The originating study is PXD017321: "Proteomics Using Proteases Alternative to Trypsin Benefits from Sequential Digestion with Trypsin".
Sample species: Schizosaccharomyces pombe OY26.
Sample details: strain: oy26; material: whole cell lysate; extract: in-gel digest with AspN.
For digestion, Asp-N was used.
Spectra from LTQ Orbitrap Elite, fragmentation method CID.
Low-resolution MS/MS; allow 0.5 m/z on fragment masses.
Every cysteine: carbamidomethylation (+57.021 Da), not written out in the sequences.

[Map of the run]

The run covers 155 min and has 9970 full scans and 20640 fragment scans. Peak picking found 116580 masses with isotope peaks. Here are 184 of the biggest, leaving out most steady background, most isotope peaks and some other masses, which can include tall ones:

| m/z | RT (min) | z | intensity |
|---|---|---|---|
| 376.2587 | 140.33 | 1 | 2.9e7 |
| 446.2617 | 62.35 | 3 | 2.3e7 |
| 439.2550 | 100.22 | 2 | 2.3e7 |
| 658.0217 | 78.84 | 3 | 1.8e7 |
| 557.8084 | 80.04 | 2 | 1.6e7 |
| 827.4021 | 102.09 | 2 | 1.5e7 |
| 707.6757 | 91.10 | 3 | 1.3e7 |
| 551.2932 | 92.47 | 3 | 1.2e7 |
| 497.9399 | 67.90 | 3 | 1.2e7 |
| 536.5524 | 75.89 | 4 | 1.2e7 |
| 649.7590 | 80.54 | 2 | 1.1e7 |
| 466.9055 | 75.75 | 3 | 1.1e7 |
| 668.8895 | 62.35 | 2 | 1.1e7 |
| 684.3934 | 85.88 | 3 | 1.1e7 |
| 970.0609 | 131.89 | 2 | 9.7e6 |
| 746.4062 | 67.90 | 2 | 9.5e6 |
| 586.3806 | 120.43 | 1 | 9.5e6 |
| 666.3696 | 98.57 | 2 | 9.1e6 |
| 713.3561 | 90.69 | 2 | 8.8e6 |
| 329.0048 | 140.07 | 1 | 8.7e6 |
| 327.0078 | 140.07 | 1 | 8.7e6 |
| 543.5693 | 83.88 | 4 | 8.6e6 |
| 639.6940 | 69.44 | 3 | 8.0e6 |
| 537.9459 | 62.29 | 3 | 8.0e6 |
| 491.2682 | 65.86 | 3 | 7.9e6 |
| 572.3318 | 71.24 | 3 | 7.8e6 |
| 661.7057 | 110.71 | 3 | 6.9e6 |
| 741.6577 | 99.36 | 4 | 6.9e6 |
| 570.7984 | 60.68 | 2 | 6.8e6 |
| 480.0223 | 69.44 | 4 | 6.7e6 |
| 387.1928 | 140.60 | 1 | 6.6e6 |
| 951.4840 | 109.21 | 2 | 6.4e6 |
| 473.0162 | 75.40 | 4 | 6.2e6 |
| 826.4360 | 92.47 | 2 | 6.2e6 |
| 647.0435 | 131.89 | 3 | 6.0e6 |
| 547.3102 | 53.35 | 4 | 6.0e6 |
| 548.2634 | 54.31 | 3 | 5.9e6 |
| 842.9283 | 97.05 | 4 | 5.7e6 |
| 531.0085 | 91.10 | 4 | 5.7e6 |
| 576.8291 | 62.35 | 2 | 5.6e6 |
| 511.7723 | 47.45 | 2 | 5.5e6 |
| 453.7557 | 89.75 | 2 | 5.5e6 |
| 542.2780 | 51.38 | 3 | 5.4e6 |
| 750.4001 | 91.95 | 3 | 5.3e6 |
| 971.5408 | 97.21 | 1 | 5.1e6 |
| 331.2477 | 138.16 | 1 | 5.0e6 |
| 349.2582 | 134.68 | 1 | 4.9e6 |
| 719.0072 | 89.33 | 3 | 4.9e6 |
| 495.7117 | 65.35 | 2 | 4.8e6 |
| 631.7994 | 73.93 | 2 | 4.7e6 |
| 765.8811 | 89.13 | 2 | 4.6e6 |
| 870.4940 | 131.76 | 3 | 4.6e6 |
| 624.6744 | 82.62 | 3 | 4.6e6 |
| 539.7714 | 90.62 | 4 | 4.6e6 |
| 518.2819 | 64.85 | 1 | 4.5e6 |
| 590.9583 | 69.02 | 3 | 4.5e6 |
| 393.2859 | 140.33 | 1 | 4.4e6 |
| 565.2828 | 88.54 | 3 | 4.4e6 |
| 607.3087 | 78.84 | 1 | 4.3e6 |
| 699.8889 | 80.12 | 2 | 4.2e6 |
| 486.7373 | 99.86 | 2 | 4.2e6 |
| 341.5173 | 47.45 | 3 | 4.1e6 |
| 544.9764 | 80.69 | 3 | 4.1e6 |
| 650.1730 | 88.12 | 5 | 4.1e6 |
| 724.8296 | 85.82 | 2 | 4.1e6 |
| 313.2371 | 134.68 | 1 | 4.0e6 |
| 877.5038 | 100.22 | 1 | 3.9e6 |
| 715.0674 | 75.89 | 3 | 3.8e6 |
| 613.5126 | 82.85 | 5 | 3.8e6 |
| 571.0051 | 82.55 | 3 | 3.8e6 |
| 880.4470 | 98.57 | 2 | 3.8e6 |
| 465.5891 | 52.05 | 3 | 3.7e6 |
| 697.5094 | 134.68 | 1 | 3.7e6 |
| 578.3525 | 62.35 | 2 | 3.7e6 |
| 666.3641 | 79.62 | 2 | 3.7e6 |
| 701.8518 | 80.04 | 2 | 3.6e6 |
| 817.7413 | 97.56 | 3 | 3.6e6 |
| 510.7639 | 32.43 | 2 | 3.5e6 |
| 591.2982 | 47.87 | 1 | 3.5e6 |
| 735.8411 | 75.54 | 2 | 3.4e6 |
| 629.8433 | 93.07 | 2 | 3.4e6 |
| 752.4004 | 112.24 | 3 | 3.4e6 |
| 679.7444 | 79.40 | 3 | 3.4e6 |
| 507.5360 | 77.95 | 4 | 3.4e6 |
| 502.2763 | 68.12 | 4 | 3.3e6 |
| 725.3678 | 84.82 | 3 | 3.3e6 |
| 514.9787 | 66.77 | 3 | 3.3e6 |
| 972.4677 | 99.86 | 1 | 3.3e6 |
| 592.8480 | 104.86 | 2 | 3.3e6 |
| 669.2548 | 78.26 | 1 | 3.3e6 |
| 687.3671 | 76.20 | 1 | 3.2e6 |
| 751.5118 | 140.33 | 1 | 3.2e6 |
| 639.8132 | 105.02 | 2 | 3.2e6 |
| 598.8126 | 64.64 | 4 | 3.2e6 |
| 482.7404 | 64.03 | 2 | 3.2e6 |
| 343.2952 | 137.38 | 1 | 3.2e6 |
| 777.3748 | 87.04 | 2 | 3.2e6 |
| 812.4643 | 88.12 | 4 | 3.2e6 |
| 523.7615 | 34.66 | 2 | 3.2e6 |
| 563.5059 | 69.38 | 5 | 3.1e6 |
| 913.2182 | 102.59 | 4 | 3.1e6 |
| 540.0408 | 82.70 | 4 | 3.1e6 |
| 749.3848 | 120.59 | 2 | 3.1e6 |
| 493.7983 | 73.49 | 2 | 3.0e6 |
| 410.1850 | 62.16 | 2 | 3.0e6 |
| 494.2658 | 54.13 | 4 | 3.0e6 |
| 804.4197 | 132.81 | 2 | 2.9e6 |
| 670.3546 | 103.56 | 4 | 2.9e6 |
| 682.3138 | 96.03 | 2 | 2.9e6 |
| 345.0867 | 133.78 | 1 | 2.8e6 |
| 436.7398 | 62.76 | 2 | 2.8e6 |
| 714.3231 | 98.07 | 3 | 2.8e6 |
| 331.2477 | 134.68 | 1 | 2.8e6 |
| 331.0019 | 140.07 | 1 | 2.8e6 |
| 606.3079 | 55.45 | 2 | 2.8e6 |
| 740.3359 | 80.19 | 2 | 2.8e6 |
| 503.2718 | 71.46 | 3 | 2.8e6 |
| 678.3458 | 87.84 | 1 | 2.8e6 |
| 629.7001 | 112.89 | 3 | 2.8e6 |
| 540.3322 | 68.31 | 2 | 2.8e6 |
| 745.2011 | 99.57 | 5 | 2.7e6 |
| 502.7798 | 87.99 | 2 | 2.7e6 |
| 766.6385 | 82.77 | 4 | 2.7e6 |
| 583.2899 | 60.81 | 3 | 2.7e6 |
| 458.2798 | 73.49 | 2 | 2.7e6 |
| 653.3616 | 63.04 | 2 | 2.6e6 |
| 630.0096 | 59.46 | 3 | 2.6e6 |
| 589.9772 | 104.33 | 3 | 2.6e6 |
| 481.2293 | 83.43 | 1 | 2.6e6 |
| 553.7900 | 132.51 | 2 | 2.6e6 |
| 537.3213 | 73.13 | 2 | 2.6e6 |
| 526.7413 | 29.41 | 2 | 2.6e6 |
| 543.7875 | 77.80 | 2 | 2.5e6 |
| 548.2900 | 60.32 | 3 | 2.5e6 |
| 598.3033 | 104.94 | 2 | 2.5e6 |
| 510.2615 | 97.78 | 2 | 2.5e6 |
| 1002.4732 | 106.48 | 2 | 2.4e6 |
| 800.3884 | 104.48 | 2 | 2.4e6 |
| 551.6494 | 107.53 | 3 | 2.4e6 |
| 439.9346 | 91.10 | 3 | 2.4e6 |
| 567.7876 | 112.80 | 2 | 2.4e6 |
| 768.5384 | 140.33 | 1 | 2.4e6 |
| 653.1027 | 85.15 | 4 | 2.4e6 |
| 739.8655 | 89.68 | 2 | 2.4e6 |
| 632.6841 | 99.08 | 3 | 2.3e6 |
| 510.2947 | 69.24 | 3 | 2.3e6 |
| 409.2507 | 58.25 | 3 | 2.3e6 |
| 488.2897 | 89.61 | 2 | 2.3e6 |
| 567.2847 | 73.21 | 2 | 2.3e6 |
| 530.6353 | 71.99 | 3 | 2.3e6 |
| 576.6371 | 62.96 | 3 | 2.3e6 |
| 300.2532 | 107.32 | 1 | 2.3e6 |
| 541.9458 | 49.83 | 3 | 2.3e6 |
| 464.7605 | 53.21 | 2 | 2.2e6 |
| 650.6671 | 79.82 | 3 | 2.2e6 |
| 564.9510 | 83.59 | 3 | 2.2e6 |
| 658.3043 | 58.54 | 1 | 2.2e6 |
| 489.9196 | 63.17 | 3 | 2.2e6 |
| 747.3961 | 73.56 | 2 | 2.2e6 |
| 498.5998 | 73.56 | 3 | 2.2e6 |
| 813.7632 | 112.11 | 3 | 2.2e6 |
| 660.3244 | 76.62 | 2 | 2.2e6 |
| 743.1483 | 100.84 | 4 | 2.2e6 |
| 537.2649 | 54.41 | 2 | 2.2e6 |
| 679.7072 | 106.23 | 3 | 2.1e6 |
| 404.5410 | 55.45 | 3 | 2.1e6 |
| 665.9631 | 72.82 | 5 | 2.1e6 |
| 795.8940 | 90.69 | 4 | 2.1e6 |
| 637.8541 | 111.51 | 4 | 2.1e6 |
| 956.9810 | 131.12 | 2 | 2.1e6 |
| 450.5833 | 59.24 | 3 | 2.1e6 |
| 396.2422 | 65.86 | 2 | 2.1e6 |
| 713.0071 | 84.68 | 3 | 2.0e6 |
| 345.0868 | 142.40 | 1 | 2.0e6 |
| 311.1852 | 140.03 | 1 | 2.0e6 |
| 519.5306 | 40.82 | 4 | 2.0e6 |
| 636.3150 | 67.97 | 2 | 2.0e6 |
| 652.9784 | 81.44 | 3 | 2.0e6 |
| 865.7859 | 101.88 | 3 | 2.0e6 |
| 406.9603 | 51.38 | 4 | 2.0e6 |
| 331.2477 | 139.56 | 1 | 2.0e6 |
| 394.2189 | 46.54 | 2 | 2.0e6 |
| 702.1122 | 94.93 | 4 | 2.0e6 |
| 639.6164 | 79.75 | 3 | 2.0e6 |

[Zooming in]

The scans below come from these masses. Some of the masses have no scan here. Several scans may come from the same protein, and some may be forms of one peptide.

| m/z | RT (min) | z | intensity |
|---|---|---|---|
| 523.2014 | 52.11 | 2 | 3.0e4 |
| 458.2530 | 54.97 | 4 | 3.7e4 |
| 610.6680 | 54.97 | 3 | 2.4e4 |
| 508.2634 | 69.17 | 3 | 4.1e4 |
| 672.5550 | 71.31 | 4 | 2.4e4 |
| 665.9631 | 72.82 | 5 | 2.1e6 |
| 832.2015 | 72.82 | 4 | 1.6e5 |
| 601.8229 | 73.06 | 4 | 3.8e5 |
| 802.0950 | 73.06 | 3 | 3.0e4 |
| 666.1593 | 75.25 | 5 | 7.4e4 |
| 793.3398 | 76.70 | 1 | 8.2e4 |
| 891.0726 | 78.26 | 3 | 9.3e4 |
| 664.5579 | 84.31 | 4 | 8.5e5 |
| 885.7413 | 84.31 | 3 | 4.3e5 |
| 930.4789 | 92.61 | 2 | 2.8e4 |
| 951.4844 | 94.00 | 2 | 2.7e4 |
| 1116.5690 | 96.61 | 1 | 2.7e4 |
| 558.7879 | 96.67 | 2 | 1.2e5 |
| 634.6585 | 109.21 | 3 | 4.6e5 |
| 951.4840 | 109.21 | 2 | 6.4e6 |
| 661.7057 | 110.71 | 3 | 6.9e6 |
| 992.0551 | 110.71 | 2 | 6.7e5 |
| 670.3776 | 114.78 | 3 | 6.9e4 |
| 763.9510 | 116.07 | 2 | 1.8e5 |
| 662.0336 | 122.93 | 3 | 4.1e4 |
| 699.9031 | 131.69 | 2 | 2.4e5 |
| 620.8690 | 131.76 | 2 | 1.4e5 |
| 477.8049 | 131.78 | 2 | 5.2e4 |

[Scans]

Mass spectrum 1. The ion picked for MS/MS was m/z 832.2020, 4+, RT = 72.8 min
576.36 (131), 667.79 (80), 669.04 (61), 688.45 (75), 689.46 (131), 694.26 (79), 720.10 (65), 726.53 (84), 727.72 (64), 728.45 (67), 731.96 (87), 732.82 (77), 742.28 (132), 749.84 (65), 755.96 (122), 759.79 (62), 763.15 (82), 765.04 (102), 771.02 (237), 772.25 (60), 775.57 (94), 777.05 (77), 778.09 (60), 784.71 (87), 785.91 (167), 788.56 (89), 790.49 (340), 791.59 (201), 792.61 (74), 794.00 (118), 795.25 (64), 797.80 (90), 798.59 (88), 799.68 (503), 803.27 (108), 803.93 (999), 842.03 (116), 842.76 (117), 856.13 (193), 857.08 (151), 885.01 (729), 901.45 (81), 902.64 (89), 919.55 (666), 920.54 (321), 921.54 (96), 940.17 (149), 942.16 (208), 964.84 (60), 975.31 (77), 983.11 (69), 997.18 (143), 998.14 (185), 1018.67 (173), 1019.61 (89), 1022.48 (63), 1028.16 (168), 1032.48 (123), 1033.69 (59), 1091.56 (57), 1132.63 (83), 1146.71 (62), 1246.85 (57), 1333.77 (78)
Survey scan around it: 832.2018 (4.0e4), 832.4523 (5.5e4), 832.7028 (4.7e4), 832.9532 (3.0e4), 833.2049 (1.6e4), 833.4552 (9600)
Peak labels:
576.36: y4
689.46: y5 +L
790.49: y6 +T
919.55: y7 +E
1018.67: y8 +V
1132.63: y9 +N
1333.77: y11 +SN
799.68: b14^2
997.18: b18^2
856.13: b15^2 or y15-H2O^2
791.59: y6 iso1
920.54: y7 iso1
1019.61: y8 iso1
Proposed sequence: DIPAVNRRTSIICTIGPKSNNVETLCKLR (90%)
From: Pyruvate kinase (pyk1, Q10208)

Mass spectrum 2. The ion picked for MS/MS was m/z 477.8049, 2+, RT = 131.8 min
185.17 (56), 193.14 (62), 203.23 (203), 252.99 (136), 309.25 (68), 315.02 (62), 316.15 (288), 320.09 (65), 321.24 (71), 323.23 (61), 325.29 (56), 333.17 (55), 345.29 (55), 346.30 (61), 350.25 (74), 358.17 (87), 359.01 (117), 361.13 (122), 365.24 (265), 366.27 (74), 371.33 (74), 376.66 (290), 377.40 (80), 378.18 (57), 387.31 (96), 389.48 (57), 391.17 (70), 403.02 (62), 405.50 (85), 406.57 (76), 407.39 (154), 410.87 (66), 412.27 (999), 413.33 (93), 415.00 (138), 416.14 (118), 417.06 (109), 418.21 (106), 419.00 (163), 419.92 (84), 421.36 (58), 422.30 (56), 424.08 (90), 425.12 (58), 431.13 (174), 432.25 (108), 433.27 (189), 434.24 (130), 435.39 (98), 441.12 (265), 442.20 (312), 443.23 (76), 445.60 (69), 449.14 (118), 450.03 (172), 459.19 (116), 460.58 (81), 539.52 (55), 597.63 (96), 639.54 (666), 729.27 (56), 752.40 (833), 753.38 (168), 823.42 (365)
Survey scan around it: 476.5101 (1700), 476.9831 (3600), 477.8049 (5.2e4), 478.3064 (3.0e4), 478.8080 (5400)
Peak labels:
203.23: y2 +AL
316.15: y3 +I
387.31: y4 +A
358.17: b3 +PLF
752.40: b7
823.42: b8 +A
185.17: y2-H2O
193.14: b2-H2O
753.38: b7 iso1
Proposed sequence: PLFPLAIAL (99%)
From: Pyruvate kinase (pyk1, Q10208)

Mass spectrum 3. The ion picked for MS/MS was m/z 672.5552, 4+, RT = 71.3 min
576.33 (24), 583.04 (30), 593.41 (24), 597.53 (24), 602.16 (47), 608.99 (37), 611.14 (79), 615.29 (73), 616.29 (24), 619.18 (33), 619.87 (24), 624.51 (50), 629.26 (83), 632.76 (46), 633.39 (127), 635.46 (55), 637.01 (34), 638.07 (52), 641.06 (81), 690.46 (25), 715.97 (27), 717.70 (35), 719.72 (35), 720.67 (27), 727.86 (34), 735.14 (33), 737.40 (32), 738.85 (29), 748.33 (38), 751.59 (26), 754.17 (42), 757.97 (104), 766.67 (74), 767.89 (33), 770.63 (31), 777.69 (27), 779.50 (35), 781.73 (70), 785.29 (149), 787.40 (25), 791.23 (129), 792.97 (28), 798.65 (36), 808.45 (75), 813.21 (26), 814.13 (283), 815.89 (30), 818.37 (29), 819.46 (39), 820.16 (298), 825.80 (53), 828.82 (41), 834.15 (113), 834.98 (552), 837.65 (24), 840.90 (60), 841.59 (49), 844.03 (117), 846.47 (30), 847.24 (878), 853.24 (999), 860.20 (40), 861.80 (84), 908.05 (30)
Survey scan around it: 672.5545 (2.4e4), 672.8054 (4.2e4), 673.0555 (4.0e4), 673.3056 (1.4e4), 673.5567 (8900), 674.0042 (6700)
Peak labels: -
Proposed sequence: DAGM[Oxidation]NIVRM[Oxidation]NFSHGSYEYHQSVI (85%); alternatively anything else (15%)
From: Pyruvate kinase (pyk1, Q10208)

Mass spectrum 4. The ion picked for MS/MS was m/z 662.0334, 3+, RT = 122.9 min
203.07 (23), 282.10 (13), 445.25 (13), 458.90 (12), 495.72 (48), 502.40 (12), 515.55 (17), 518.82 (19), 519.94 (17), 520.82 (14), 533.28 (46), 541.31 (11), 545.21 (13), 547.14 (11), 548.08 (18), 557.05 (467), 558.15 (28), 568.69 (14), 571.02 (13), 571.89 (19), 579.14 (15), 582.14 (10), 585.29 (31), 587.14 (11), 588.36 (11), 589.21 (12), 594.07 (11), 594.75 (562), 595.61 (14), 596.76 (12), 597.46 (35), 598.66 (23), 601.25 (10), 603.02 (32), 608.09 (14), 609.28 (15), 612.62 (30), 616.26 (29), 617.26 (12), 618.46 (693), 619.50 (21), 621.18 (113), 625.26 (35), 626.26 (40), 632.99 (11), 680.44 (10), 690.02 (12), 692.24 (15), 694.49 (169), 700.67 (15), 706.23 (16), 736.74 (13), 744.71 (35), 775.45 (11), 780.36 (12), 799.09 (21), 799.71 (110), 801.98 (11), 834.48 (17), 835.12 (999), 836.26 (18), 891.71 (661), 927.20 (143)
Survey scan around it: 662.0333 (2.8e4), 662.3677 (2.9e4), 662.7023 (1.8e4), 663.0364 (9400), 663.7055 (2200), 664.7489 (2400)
Peak labels:
203.07: y2 +AL
597.46: y6
744.71: y7 +F
585.29: b5
621.18: b12^2
694.49: b13^2 +F
495.72: b14^3 +P
799.71: b15^2 +L
835.12: b16^2 +A
557.05: b16^3
891.71: b17^2 +I
594.75: b17^3
927.20: b18^2 +A
618.46: b18^3
Proposed sequence: DNARKASATN[Deamidated]PLFPLAIAL (40%); alternatively DN[Deamidated]ARKASATNPLFPLAIAL (35%); alternatively DNAR[Deamidated]KASATNPLFPLAIAL (5%); alternatively anything else (20%)
These differ only in where the modification sits.
From: Pyruvate kinase (pyk1, Q10208), if the peptide is right

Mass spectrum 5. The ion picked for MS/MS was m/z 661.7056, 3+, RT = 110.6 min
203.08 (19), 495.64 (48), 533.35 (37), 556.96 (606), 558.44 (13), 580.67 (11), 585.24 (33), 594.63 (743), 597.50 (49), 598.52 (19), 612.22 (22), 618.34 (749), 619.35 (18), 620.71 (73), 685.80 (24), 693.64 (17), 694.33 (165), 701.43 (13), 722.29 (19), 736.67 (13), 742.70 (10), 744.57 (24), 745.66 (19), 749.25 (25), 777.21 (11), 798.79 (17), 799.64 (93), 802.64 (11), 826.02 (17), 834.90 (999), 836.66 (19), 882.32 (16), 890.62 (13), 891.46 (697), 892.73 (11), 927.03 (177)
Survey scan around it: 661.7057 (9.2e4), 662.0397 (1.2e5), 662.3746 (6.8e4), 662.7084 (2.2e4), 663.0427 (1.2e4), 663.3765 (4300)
Peak labels:
597.50: y6
744.57: y7 +F
585.24: b5
620.71: b12^2
694.33: b13^2 +F
495.64: b14^3 +P
533.35: b15^3 +L
834.90: b16^2 +A
556.96: b16^3
891.46: b17^2 +I
594.63: b17^3
618.34: b18^3 +A
598.52: y6 iso1
Proposed sequence: DNARKASATNPLFPLAIAL (90%)
From: Pyruvate kinase (pyk1, Q10208)

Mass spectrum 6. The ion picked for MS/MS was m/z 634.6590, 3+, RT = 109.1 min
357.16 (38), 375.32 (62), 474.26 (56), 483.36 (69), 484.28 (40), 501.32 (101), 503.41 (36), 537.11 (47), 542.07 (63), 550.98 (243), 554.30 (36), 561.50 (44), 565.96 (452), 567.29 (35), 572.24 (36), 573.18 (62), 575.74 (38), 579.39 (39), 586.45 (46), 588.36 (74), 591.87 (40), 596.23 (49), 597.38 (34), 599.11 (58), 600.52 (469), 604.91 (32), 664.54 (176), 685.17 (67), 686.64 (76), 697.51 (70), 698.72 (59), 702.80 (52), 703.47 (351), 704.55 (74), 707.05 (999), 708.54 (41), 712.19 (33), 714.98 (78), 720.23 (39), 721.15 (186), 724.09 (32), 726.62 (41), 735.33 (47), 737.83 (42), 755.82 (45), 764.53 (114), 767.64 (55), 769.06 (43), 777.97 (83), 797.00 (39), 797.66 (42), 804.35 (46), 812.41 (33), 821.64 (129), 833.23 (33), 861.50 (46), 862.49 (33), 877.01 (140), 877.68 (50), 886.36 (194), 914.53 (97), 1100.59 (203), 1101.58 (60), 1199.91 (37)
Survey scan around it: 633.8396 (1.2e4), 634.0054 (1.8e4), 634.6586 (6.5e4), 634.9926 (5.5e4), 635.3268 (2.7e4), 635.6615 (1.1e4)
Peak labels:
703.47: y7
714.98: y13^2
764.53: y14^2 +V
375.32: b4
474.26: b5 +V
914.53: b9
1100.59: b10 +W
550.98: b10^2
600.52: b11^2 +V
664.54: b13^2 +AG
721.15: b14^2 +L
777.97: b15^2 +N
821.64: b16^2 +S
886.36: b17^2 +E
877.01: b17-H2O^2
704.55: y7 iso1
1101.58: b10 iso1
Proposed sequence: [Acetyl]-SSSAVSPKQWVAGLNSEL (99%)
From: Pyruvate kinase (pyk1, Q10208)

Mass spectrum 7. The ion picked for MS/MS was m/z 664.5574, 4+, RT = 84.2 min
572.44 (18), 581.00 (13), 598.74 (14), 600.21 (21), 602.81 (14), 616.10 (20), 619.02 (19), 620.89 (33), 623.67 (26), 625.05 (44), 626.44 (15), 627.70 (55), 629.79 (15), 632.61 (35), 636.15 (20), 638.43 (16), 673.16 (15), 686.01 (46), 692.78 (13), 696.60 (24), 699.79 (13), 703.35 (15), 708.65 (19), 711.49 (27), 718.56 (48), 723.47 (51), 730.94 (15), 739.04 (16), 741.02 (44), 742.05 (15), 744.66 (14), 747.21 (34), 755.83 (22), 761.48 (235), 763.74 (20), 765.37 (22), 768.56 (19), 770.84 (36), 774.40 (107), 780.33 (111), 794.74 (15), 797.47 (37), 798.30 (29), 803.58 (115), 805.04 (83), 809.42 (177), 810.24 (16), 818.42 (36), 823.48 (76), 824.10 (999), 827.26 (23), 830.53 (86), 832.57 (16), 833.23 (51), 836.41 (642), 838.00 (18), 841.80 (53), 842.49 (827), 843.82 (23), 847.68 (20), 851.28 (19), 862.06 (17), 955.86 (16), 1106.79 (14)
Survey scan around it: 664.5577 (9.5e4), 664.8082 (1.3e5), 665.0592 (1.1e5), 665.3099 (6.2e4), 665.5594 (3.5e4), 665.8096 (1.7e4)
Peak labels:
761.48: y19^3
805.04: y20^3 +M
824.10: y21^3 +G
809.42: b15^2
780.33: b20^3
842.49: b22^3 +SV
774.40: b20-H2O^3 or b20-NH3^3
Proposed sequence: DAGMNIVRMNFSHGSYEYHQSVI (99%)
From: Pyruvate kinase (pyk1, Q10208)

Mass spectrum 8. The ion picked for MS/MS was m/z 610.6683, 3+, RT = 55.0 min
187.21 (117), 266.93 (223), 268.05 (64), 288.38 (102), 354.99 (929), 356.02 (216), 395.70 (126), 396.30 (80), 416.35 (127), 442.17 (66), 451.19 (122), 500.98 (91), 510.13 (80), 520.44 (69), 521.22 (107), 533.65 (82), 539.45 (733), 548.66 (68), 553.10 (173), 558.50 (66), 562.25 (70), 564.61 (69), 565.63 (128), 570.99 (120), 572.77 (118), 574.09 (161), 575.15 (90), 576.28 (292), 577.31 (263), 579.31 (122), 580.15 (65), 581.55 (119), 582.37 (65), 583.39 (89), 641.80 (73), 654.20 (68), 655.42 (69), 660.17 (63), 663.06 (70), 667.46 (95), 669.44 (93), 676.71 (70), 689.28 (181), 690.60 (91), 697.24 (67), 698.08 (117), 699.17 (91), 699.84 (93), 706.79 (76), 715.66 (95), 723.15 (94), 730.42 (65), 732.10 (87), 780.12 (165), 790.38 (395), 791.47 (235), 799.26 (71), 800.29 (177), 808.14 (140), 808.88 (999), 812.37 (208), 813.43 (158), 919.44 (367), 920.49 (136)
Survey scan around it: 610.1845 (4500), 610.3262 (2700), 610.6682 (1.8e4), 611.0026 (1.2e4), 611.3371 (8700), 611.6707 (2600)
Compared with scan 1, the neutral mass is about 1495.80 Da lighter. Shared peaks include that scan's y4, y5, y6 and y7.
Peak labels:
416.35: y3 +KLR
576.28: y4 +C
689.28: y5 +L
790.38: y6 +T
395.70: y6^2
919.44: y7 +E
667.46: y11^2
780.12: y13^2 +PK
808.88: y14^2 +G
539.45: y14^3
812.37: b8
521.22: b10^2 +VE
562.25: b11-H2O^2
791.47: y6 iso1
920.49: y7 iso1
Proposed sequence: TIGPKSNNVETLCKLR (99%)
From: Pyruvate kinase (pyk1, Q10208)

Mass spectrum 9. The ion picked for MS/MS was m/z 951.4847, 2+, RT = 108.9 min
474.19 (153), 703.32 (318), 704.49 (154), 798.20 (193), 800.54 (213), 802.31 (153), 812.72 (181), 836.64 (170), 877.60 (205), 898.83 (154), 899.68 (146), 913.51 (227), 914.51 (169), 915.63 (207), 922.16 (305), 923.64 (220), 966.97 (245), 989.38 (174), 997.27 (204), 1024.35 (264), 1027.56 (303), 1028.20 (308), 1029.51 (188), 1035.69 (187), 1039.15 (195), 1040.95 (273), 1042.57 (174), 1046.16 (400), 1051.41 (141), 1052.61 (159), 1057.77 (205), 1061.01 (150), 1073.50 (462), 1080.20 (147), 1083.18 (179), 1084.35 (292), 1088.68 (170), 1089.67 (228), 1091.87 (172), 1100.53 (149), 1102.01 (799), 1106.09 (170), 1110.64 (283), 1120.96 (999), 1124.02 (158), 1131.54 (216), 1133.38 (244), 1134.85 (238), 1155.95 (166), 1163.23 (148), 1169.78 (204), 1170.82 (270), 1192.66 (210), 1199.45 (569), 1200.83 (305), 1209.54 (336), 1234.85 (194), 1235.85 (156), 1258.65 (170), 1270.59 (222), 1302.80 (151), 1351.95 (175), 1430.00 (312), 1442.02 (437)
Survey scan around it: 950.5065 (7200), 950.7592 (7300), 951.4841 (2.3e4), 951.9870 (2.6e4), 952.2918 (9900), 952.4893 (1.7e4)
Same neutral mass as scan 6, at another charge and at about the same time. Recurring here: that scan's b5, b10 and y7.
Peak labels:
703.32: y7
802.31: y8 +V
474.19: b5
1100.53: b10
1199.45: b11 +V
1270.59: b12 +A
704.49: y7 iso1
Proposed sequence: [Acetyl]-SSSAVSPKQWVAGLNSEL (90%)
From: Pyruvate kinase (pyk1, Q10208)

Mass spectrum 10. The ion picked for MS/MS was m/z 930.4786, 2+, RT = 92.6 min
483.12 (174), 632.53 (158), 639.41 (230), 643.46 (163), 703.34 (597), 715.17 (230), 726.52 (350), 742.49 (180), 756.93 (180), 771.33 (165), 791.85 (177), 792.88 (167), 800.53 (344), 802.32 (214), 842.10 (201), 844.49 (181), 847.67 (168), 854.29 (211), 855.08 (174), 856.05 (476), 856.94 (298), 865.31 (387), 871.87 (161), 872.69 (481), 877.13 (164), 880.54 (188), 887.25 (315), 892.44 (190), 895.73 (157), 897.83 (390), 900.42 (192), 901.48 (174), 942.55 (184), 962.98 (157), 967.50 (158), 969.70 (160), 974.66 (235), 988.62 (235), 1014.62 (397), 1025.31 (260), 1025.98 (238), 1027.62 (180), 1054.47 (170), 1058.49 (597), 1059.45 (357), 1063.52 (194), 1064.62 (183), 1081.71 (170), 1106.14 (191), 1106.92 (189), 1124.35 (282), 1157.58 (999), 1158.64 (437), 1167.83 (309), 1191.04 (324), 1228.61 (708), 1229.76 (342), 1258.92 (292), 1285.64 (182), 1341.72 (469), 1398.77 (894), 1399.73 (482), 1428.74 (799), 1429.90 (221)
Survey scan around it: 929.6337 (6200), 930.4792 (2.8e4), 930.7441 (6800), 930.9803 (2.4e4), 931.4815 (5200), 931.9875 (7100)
Against scan 9, the neutral mass is about 42.01 Da lighter. Recurring here: scan 9's y7 and y8. Moved by the same mass: that scan's b10 to 1058.49, b11 to 1157.58, b12 to 1228.61.
Peak labels:
703.34: y7
802.32: y8 +V
988.62: y9 +W
1341.72: y12 +PKQ
1428.74: y13 +S
887.25: y17^2
1058.49: b10
1157.58: b11 +V
1228.61: b12 +A
1285.64: b13 +G
643.46: b13^2
1398.77: b14 +L
756.93: b15^2 +N
844.49: a9
1059.45: b10 iso1
1158.64: b11 iso1
1229.76: b12 iso1
1399.73: b14 iso1
1429.90: y13 iso1
Proposed sequence: SSSAVSPKQWVAGLNSEL (99%)
From: Pyruvate kinase (pyk1, Q10208)

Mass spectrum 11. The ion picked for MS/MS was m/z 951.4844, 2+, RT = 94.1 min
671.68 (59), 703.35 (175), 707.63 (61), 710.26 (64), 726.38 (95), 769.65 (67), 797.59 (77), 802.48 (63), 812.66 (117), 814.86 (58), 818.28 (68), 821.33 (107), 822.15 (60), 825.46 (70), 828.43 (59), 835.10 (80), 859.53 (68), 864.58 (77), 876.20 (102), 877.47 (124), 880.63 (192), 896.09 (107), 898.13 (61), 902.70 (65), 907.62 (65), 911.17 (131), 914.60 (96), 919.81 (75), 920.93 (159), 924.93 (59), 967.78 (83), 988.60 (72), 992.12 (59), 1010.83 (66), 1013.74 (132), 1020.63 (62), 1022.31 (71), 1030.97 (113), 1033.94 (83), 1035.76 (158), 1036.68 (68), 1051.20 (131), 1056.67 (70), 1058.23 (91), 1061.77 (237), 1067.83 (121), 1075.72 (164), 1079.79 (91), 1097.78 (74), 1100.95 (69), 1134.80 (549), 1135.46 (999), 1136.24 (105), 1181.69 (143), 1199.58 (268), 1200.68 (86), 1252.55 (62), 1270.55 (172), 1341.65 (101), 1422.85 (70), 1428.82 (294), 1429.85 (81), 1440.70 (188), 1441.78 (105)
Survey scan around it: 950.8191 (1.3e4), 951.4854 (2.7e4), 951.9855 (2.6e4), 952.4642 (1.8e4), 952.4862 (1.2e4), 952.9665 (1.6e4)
The same precursor as scan 9, but 15 min earlier. Recurring here: that scan's b11, b12, y7 and y8.
Peak labels:
703.35: y7
802.48: y8 +V
988.60: y9 +W
1341.65: y12 +PKQ
1428.82: y13 +S
1199.58: b11
1270.55: b12 +A
1440.70: b14 +GL
1252.55: b12-H2O
1422.85: b14-H2O
1200.68: b11 iso1
1429.85: y13 iso1
1441.78: b14 iso1
Proposed sequence: [Acetyl]-SSSAVSPKQWVAGLNSEL (90%)
From: Pyruvate kinase (pyk1, Q10208)

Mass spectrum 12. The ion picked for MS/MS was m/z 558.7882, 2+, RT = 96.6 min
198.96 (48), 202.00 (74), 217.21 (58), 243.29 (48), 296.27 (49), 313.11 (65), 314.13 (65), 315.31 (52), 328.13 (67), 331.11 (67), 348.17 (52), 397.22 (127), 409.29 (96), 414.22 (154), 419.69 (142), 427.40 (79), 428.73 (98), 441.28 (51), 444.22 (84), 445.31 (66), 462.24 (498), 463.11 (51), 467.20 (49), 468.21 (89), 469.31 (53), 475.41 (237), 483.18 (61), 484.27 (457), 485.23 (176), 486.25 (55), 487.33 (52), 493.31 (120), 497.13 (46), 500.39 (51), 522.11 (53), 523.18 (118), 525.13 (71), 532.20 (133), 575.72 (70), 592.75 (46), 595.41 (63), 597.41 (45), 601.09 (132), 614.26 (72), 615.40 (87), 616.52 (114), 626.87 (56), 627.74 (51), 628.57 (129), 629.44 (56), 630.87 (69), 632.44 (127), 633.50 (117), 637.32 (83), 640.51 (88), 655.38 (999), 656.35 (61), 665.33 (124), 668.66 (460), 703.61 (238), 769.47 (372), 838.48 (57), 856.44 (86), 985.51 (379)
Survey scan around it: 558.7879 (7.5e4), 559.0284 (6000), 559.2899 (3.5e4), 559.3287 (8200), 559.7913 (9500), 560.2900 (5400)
Compared with scan 10, the neutral mass is about 743.38 Da lighter. Moved by the same mass: scan 10's b11 to 414.22 (b3 here), b12 to 485.23 (b4 here), b14 to 655.38 (b6 here).
Peak labels:
348.17: y3 +SEL
462.24: y4 +N
632.44: y6 +GL
414.22: b3 +QWV
485.23: b4 +A
655.38: b6 +GL
769.47: b7 +N
856.44: b8 +S
985.51: b9 +E
444.22: y4-H2O
614.26: y6-H2O
615.40: y6-NH3
397.22: b3-NH3
467.20: b4-H2O
468.21: b4-NH3
637.32: b6-H2O
838.48: b8-H2O
463.11: y4 iso1
486.25: b4 iso1
656.35: b6 iso1
Proposed sequence: QWVAGLNSEL (99%)
From: Pyruvate kinase (pyk1, Q10208)

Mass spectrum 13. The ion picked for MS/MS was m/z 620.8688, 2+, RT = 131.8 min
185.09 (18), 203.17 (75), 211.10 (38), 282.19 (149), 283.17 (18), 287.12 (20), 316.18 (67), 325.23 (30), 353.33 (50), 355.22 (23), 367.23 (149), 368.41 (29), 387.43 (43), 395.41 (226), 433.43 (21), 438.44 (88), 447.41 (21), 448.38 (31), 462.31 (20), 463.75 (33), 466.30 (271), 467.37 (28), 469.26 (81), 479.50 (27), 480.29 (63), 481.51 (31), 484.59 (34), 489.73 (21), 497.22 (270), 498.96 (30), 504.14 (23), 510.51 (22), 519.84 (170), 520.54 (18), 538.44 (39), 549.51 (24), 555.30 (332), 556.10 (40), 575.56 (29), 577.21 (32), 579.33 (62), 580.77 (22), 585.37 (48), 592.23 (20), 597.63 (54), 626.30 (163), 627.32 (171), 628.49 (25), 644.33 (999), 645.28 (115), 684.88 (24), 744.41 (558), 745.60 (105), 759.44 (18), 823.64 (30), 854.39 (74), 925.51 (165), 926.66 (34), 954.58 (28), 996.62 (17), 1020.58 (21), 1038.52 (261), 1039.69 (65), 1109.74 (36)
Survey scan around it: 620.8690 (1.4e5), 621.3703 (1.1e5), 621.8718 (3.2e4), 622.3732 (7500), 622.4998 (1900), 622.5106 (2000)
Relative to scan 2, the neutral mass is about 286.13 Da heavier. Recurring here: scan 2's y2 and y3. Moved by the same mass: that scan's b3 to 644.33 (b6 here), b7 to 1038.52 (b10 here), b8 to 1109.74 (b11 here).
Peak labels:
203.17: y2 +AL
316.18: y3 +I
744.41: y7
954.58: y9 +PL
287.12: b3 +ATN
497.22: b5 +PL
644.33: b6 +F
854.39: b8 +PL
925.51: b9 +A
1038.52: b10 +I
1109.74: b11 +A
185.09: y2-H2O
579.33: y6-H2O
367.23: b4-NH3
480.29: b5-NH3
626.30: b6-H2O
627.32: b6-NH3
1020.58: b10-H2O
469.26: a5
368.41: b4-NH3 iso1
628.49: b6-NH3 iso1
645.28: b6 iso1
745.60: y7 iso1
926.66: b9 iso1
1039.69: b10 iso1
Proposed sequence: ATNPLFPLAIAL (99%)
From: Pyruvate kinase (pyk1, Q10208)

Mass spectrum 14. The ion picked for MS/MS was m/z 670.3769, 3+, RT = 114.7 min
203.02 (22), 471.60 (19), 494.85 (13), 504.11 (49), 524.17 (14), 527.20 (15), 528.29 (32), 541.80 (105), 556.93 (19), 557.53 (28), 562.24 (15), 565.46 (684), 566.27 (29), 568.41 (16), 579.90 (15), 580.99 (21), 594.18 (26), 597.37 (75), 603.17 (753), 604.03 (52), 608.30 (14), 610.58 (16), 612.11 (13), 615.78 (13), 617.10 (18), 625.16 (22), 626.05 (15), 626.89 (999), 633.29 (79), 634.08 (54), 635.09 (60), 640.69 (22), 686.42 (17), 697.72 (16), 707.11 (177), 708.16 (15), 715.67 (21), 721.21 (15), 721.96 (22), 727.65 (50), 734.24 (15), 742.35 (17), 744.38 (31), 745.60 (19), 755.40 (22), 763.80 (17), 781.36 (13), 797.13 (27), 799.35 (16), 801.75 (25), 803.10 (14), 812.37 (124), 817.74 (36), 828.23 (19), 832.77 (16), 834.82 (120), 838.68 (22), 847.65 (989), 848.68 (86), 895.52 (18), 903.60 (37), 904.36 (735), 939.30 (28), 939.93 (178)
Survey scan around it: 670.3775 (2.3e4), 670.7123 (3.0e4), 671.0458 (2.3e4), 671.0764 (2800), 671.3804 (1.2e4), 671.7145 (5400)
Compared with scan 5, the neutral mass is about 26.01 Da heavier. The peaks in common include that scan's y6 and y7. Shifted by that mass, divided by the ion's charge: that scan's b12^2 to 633.29, b13^2 to 707.11, b15^3 to 541.80, b16^2 to 847.65, b16^3 to 565.46.
Peak labels:
203.02: y2 +AL
597.37: y6
744.38: y7 +F
528.29: b10^2
633.29: b12^2 +PL
707.11: b13^2 +F
541.80: b15^3 +PL
847.65: b16^2 +A
565.46: b16^3
904.36: b17^2 +I
603.17: b17^3
939.93: b18^2 +A
626.89: b18^3
812.37: b15^2 or a8
Proposed sequence: [Delta:H(2)C(2)]-DNARKASATNPLFPLAIAL (75%); alternatively anything else (25%)
From: Pyruvate kinase (pyk1, Q10208), if the peptide is right

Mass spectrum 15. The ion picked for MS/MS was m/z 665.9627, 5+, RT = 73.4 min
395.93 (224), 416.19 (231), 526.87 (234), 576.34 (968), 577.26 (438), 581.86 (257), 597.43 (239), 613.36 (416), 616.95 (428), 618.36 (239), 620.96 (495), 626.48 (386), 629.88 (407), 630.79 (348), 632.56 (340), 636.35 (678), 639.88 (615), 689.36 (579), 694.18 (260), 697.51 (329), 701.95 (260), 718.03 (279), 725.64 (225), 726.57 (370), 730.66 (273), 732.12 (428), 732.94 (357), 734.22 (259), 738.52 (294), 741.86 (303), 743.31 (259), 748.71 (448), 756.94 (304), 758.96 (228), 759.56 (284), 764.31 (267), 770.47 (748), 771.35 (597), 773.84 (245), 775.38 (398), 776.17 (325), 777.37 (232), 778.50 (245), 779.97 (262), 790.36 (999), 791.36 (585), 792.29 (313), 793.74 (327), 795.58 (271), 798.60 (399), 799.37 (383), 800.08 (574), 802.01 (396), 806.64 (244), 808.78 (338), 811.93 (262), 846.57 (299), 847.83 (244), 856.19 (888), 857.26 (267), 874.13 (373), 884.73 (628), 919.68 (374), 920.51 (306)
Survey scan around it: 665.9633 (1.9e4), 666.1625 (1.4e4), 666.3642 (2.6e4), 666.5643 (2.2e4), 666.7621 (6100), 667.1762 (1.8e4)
The same neutral mass as scan 1, at another charge. The peaks in common include scan 1's y4, y5, y6 and y7.
Peak labels:
416.19: y3 +KLR
576.34: y4 +C
689.36: y5 +L
790.36: y6 +T
395.93: y6^2
919.68: y7 +E
779.97: y13^2
808.78: y14^2 +G
701.95: y18^3
856.19: b15^2
884.73: b16^2 +G
577.26: y4 iso1
791.36: y6 iso1
Proposed sequence: DIPAVNRRTSIICTIGPKSNNVETLCKLR (99%)
From: Pyruvate kinase (pyk1, Q10208)

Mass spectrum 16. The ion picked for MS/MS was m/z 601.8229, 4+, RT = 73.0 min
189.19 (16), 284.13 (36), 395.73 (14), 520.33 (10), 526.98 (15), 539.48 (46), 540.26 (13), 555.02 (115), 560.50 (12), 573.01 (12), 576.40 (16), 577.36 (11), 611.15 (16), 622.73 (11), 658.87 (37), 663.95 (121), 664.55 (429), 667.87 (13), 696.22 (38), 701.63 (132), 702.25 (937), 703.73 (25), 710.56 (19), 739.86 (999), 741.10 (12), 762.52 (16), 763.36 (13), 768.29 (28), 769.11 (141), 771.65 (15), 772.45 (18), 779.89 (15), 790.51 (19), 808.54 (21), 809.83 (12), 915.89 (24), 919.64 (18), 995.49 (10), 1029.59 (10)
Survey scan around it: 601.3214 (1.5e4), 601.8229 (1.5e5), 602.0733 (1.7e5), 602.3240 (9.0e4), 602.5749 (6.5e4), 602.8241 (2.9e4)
Peak labels:
539.48: y14^3
915.89: y16^2 +TI
701.63: y18^3 +IC
739.86: y19^3 +I
284.13: b3-H2O
663.95: y17^3 or b18^3
Proposed sequence: TSIICTIGPKSNNVETLCKLR (99%)
From: Pyruvate kinase (pyk1, Q10208)

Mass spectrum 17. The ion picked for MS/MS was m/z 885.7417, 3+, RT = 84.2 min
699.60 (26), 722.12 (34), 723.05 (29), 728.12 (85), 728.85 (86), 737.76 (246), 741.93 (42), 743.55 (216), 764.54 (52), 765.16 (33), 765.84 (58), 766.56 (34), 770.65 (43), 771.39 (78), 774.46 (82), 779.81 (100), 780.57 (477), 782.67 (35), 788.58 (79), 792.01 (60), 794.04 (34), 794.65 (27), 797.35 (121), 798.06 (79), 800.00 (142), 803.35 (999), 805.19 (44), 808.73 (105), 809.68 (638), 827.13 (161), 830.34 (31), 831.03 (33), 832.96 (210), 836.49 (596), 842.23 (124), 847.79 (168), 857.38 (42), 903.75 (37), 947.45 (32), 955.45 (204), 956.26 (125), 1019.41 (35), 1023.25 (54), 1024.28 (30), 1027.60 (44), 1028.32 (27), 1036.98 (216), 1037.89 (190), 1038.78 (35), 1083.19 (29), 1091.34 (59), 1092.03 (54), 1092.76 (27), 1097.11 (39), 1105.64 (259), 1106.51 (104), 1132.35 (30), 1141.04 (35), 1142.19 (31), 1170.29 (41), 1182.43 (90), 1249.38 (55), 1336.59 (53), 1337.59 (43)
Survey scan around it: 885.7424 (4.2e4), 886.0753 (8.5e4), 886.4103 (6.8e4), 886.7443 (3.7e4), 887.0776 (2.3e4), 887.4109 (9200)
Peak labels:
1182.43: y10
1027.60: y17^2
1141.04: y19^2 +NI
847.79: y22^3 +AGM
1336.59: b12
809.68: b15^2 +HGS
955.45: b17^2 +YE
1036.98: b18^2 +Y
1105.64: b19^2 +H
842.23: b22^3 +QSV
737.76: b13^2 or b19^3
1337.59: b12 iso1
Proposed sequence: DAGMNIVRMNFSHGSYEYHQSVI (99%)
From: Pyruvate kinase (pyk1, Q10208)

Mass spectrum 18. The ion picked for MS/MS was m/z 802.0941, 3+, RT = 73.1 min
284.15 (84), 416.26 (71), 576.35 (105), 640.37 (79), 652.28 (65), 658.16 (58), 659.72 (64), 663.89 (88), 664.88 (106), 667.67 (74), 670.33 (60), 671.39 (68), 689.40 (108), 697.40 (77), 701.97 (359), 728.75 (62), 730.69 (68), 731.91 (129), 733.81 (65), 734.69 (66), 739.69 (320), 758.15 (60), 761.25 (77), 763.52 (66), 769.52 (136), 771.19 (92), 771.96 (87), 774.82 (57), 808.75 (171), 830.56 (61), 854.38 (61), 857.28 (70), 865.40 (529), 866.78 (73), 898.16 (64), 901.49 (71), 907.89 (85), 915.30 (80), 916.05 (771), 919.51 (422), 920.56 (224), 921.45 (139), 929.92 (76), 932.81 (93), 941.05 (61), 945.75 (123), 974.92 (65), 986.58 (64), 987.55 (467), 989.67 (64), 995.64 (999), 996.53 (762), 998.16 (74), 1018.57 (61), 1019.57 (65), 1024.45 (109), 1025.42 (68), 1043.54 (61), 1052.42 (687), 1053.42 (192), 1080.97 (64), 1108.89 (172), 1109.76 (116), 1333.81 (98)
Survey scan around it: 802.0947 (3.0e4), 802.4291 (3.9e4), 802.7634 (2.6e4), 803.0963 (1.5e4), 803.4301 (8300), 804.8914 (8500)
Compared with scan 8, the neutral mass is about 574.28 Da heavier. Shared peaks include that scan's y3, y4, y5, y7, y11^2 and y14^2.
Peak labels:
416.26: y3 +KLR
576.35: y4 +C
689.40: y5 +L
919.51: y7 +ET
1018.57: y8 +V
1333.81: y11 +SNN
667.67: y11^2
808.75: y14^2 +GPK
865.40: y15^2 +I
995.64: y17^2 +CT
1052.42: y18^2 +I
701.97: y18^3
1108.89: y19^2 +I
739.69: y19^3
671.39: y5-H2O
901.49: y7-H2O
284.15: b3-H2O
920.56: y7 iso1
Proposed sequence: TSIICTIGPKSNNVETLCKLR (99%)
From: Pyruvate kinase (pyk1, Q10208)

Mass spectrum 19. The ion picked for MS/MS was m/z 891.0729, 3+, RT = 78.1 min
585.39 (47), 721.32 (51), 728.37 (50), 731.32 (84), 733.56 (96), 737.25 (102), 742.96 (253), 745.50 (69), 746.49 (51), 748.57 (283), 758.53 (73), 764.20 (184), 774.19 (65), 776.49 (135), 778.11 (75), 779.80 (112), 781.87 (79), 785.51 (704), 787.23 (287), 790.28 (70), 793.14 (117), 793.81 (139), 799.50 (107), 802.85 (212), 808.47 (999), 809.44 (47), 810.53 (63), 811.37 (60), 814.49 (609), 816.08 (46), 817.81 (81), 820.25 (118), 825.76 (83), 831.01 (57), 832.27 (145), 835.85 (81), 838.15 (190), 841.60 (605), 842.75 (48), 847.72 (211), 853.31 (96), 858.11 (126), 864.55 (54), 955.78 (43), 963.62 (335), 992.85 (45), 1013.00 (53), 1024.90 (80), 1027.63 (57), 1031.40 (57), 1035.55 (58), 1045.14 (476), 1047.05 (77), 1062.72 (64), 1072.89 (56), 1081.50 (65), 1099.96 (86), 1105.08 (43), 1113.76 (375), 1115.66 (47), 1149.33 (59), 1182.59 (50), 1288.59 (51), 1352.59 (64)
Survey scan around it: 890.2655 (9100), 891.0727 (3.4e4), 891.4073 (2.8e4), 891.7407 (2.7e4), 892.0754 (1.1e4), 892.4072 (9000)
Relative to scan 17, this peptide measures about 15.99 Da heavier. The peaks in common include that scan's y10. Moved by the same mass, divided by the ion's charge: that scan's b12 to 1352.59, b15^2 to 817.81, b17^2 to 963.62, b18^2 to 1045.14, b19^2 to 1113.76.
Peak labels:
1182.59: y10
1035.55: y17^2
1149.33: y19^2 +NI
1352.59: b12
745.50: b13^2 +H
817.81: b15^2 +GS
963.62: b17^2 +YE
1045.14: b18^2 +Y
1113.76: b19^2 +H
742.96: b19^3
785.51: b20^3 +Q
814.49: b21^3 +S
847.72: b22^3 +V
Proposed sequence: DAGMNIVRM[Oxidation]NFSHGSYEYHQSVI (75%); alternatively DAGM[Oxidation]NIVRMNFSHGSYEYHQSVI (15%)
These differ only in where the modification sits.
From: Pyruvate kinase (pyk1, Q10208)

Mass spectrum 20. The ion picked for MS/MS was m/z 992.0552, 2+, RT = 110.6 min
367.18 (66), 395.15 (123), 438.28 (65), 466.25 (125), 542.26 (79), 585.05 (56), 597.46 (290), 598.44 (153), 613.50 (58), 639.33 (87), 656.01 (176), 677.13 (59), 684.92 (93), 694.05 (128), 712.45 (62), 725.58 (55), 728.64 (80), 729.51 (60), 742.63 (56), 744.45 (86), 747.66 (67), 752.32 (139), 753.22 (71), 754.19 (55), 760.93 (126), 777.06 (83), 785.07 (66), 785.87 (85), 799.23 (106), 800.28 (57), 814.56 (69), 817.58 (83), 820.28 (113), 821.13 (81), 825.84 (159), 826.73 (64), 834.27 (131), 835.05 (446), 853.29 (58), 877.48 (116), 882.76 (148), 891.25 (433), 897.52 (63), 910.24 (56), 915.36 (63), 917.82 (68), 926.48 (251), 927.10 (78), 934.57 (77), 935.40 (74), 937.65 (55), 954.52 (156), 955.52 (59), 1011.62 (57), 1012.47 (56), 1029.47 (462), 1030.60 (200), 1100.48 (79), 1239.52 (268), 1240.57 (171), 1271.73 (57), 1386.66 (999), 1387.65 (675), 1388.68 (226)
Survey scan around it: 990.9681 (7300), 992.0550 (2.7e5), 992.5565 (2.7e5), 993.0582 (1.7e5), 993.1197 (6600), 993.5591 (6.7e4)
The same neutral mass as scan 5, at another charge and at about the same time. Shared peaks include scan 5's b17^2, y6 and y7.
Peak labels:
597.46: y6
744.45: y7 +F
954.52: y9 +PL
877.48: y17^2
934.57: y18^2 +N
915.36: b9
1029.47: b10 +N
1239.52: b12 +PL
1386.66: b13 +F
891.25: b17^2
926.48: b18^2 +A
639.33: b6-NH3
897.52: b9-H2O
955.52: y9 iso1
1030.60: b10 iso1
1387.65: b13 iso1
Proposed sequence: DNARKASATNPLFPLAIAL (99%)
From: Pyruvate kinase (pyk1, Q10208)

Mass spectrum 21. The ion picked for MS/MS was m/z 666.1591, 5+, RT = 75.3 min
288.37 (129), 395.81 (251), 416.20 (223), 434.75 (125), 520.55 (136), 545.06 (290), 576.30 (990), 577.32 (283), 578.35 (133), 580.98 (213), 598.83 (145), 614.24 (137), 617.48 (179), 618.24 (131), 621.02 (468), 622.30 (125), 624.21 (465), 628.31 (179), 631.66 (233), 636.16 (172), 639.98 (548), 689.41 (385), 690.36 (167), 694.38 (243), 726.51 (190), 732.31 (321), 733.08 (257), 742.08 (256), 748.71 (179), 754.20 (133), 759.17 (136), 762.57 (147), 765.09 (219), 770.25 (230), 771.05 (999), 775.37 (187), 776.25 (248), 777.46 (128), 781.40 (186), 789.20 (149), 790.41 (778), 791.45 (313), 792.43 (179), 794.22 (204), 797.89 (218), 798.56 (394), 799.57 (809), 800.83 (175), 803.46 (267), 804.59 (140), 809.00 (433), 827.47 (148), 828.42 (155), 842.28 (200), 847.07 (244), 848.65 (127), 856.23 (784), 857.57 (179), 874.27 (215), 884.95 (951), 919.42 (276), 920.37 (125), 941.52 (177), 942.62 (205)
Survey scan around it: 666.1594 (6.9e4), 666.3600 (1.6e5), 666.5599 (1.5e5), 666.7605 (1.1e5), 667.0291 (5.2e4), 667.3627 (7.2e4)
Peak labels:
416.20: y3 +KLR
576.30: y4 +C
689.41: y5 +L
790.41: y6 +T
919.42: y7 +E
809.00: y14^2
799.57: b14^2
856.23: b15^2 +I
884.95: b16^2 +G
577.32: y4 iso1
690.36: y5 iso1
791.45: y6 iso1
920.37: y7 iso1
Proposed sequence: DIPAVNRRTSIICTIGPKSN[Deamidated]NVETLCKLR (40%); alternatively DIPAVNRRTSIICTIGPKSNN[Deamidated]VETLCKLR (35%); alternatively anything else (25%)
These differ only in where the modification sits.
From: Pyruvate kinase (pyk1, Q10208), if the peptide is right

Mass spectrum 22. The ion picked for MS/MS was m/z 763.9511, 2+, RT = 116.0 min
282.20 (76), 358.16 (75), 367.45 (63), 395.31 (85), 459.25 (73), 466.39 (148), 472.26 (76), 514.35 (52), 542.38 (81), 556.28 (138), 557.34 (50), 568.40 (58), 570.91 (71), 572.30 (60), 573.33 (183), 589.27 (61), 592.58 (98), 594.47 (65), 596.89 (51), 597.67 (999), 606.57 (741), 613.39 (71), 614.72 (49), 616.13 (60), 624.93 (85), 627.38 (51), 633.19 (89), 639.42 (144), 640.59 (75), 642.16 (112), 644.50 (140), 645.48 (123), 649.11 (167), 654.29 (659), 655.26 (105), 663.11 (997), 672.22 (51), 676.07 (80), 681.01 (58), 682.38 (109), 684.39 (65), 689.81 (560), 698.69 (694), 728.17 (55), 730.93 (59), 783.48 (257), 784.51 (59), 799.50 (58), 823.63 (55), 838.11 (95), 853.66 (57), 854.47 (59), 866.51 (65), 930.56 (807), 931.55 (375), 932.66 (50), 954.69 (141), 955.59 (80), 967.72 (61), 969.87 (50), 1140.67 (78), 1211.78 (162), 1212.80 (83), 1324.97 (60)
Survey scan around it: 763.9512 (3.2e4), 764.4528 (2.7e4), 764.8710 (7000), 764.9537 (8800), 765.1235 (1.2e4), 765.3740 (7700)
Compared with scan 13, the neutral mass is about 286.16 Da heavier. Recurring here: scan 13's y9. Shifted by that mass: that scan's b3 to 573.33 (b6 here), b5 to 783.48 (b8 here), b6 to 930.56 (b9 here), b8 to 1140.67 (b11 here), b9 to 1211.78 (b12 here).
Peak labels:
954.69: y9
358.16: b4
459.25: b5 +T
573.33: b6 +N
783.48: b8 +PL
930.56: b9 +F
1140.67: b11 +PL
1211.78: b12 +A
606.57: b12^2
1324.97: b13 +I
663.11: b13^2
698.69: b14^2 +A
556.28: b6-NH3
557.34: b6-NH3 iso1
784.51: b8 iso1
931.55: b9 iso1
955.59: y9 iso1
1212.80: b12 iso1
Proposed sequence: KASATNPLFPLAIAL (99%)
From: Pyruvate kinase (pyk1, Q10208)

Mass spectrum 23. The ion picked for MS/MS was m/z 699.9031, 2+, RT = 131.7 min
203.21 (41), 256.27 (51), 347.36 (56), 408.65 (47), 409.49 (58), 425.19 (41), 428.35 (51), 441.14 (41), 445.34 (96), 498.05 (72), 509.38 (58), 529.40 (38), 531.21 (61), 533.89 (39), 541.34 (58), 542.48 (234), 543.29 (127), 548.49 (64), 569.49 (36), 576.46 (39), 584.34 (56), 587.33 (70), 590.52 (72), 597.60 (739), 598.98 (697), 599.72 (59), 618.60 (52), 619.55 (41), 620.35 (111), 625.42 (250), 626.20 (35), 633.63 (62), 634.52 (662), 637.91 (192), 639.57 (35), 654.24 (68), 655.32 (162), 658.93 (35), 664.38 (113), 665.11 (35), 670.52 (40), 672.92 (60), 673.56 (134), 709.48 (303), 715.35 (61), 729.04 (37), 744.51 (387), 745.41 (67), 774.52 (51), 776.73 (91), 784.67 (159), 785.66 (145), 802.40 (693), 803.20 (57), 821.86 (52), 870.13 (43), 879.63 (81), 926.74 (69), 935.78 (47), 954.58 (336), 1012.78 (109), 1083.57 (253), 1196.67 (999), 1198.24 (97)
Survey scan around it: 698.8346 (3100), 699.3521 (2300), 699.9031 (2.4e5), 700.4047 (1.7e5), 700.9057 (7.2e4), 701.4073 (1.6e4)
Compared with scan 22, the neutral mass is about 128.10 Da lighter. Recurring here: that scan's y9. Moved by the same mass: that scan's b6 to 445.34 (b5 here), b8 to 655.32 (b7 here), b9 to 802.40 (b8 here), b12 to 1083.57 (b11 here), b13 to 1196.67 (b12 here).
Peak labels:
203.21: y2 +AL
597.60: y6
744.51: y7 +F
954.58: y9 +PL
445.34: b5
655.32: b7 +PL
802.40: b8 +F
1083.57: b11 +PLA
1196.67: b12 +I
428.35: b5-NH3
774.52: a8
745.41: y7 iso1
803.20: b8 iso1
Proposed sequence: ASATNPLFPLAIAL (99%)
From: Pyruvate kinase (pyk1, Q10208)

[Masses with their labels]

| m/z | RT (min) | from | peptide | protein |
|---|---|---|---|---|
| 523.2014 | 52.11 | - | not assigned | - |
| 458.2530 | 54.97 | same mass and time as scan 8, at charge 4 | TIGPKSNNVETLCKLR | pyk1 |
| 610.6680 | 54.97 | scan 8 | TIGPKSNNVETLCKLR | pyk1 |
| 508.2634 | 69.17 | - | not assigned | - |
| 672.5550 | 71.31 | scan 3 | DAGM[Oxidation]NIVRM[Oxidation]NFSHGSYEYHQSVI | pyk1 |
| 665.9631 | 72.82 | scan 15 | DIPAVNRRTSIICTIGPKSNNVETLCKLR | pyk1 |
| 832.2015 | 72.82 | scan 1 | DIPAVNRRTSIICTIGPKSNNVETLCKLR | pyk1 |
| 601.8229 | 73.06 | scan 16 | TSIICTIGPKSNNVETLCKLR | pyk1 |
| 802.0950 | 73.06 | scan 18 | TSIICTIGPKSNNVETLCKLR | pyk1 |
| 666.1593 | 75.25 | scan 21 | DIPAVNRRTSIICTIGPKSN[Deamidated]NVETLCKLR (only a guess) | pyk1, if the peptide is right |
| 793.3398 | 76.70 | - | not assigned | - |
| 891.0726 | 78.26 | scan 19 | DAGMNIVRM[Oxidation]NFSHGSYEYHQSVI (site uncertain) | pyk1 |
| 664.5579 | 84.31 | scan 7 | DAGMNIVRMNFSHGSYEYHQSVI | pyk1 |
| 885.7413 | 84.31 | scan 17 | DAGMNIVRMNFSHGSYEYHQSVI | pyk1 |
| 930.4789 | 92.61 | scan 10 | SSSAVSPKQWVAGLNSEL | pyk1 |
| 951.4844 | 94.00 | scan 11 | [Acetyl]-SSSAVSPKQWVAGLNSEL | pyk1 |
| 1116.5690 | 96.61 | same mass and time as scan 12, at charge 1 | QWVAGLNSEL | pyk1 |
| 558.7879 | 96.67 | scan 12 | QWVAGLNSEL | pyk1 |
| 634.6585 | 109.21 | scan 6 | [Acetyl]-SSSAVSPKQWVAGLNSEL | pyk1 |
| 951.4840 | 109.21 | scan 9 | [Acetyl]-SSSAVSPKQWVAGLNSEL | pyk1 |
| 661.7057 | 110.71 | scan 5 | DNARKASATNPLFPLAIAL | pyk1 |
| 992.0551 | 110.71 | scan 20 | DNARKASATNPLFPLAIAL | pyk1 |
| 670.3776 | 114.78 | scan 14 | [Delta:H(2)C(2)]-DNARKASATNPLFPLAIAL (uncertain) | pyk1, if the peptide is right |
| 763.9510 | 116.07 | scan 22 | KASATNPLFPLAIAL | pyk1 |
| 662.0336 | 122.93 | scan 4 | DNARKASATN[Deamidated]PLFPLAIAL (only a guess) | pyk1, if the peptide is right |
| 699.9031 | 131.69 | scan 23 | ASATNPLFPLAIAL | pyk1 |
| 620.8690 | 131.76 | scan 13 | ATNPLFPLAIAL | pyk1 |
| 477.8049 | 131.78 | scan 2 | PLFPLAIAL | pyk1 |

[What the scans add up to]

- Scans 1, 2, 3, 5, 6, 7, 8, 9, 10, 11, 12, 13, 15, 16, 17, 18, 19, 20, 22 and 23: 11 peptides of Pyruvate kinase (pyk1, Q10208). These scans cover residues 2-90 of its 509 residues. Scans 4, 14 and 21 may belong here too.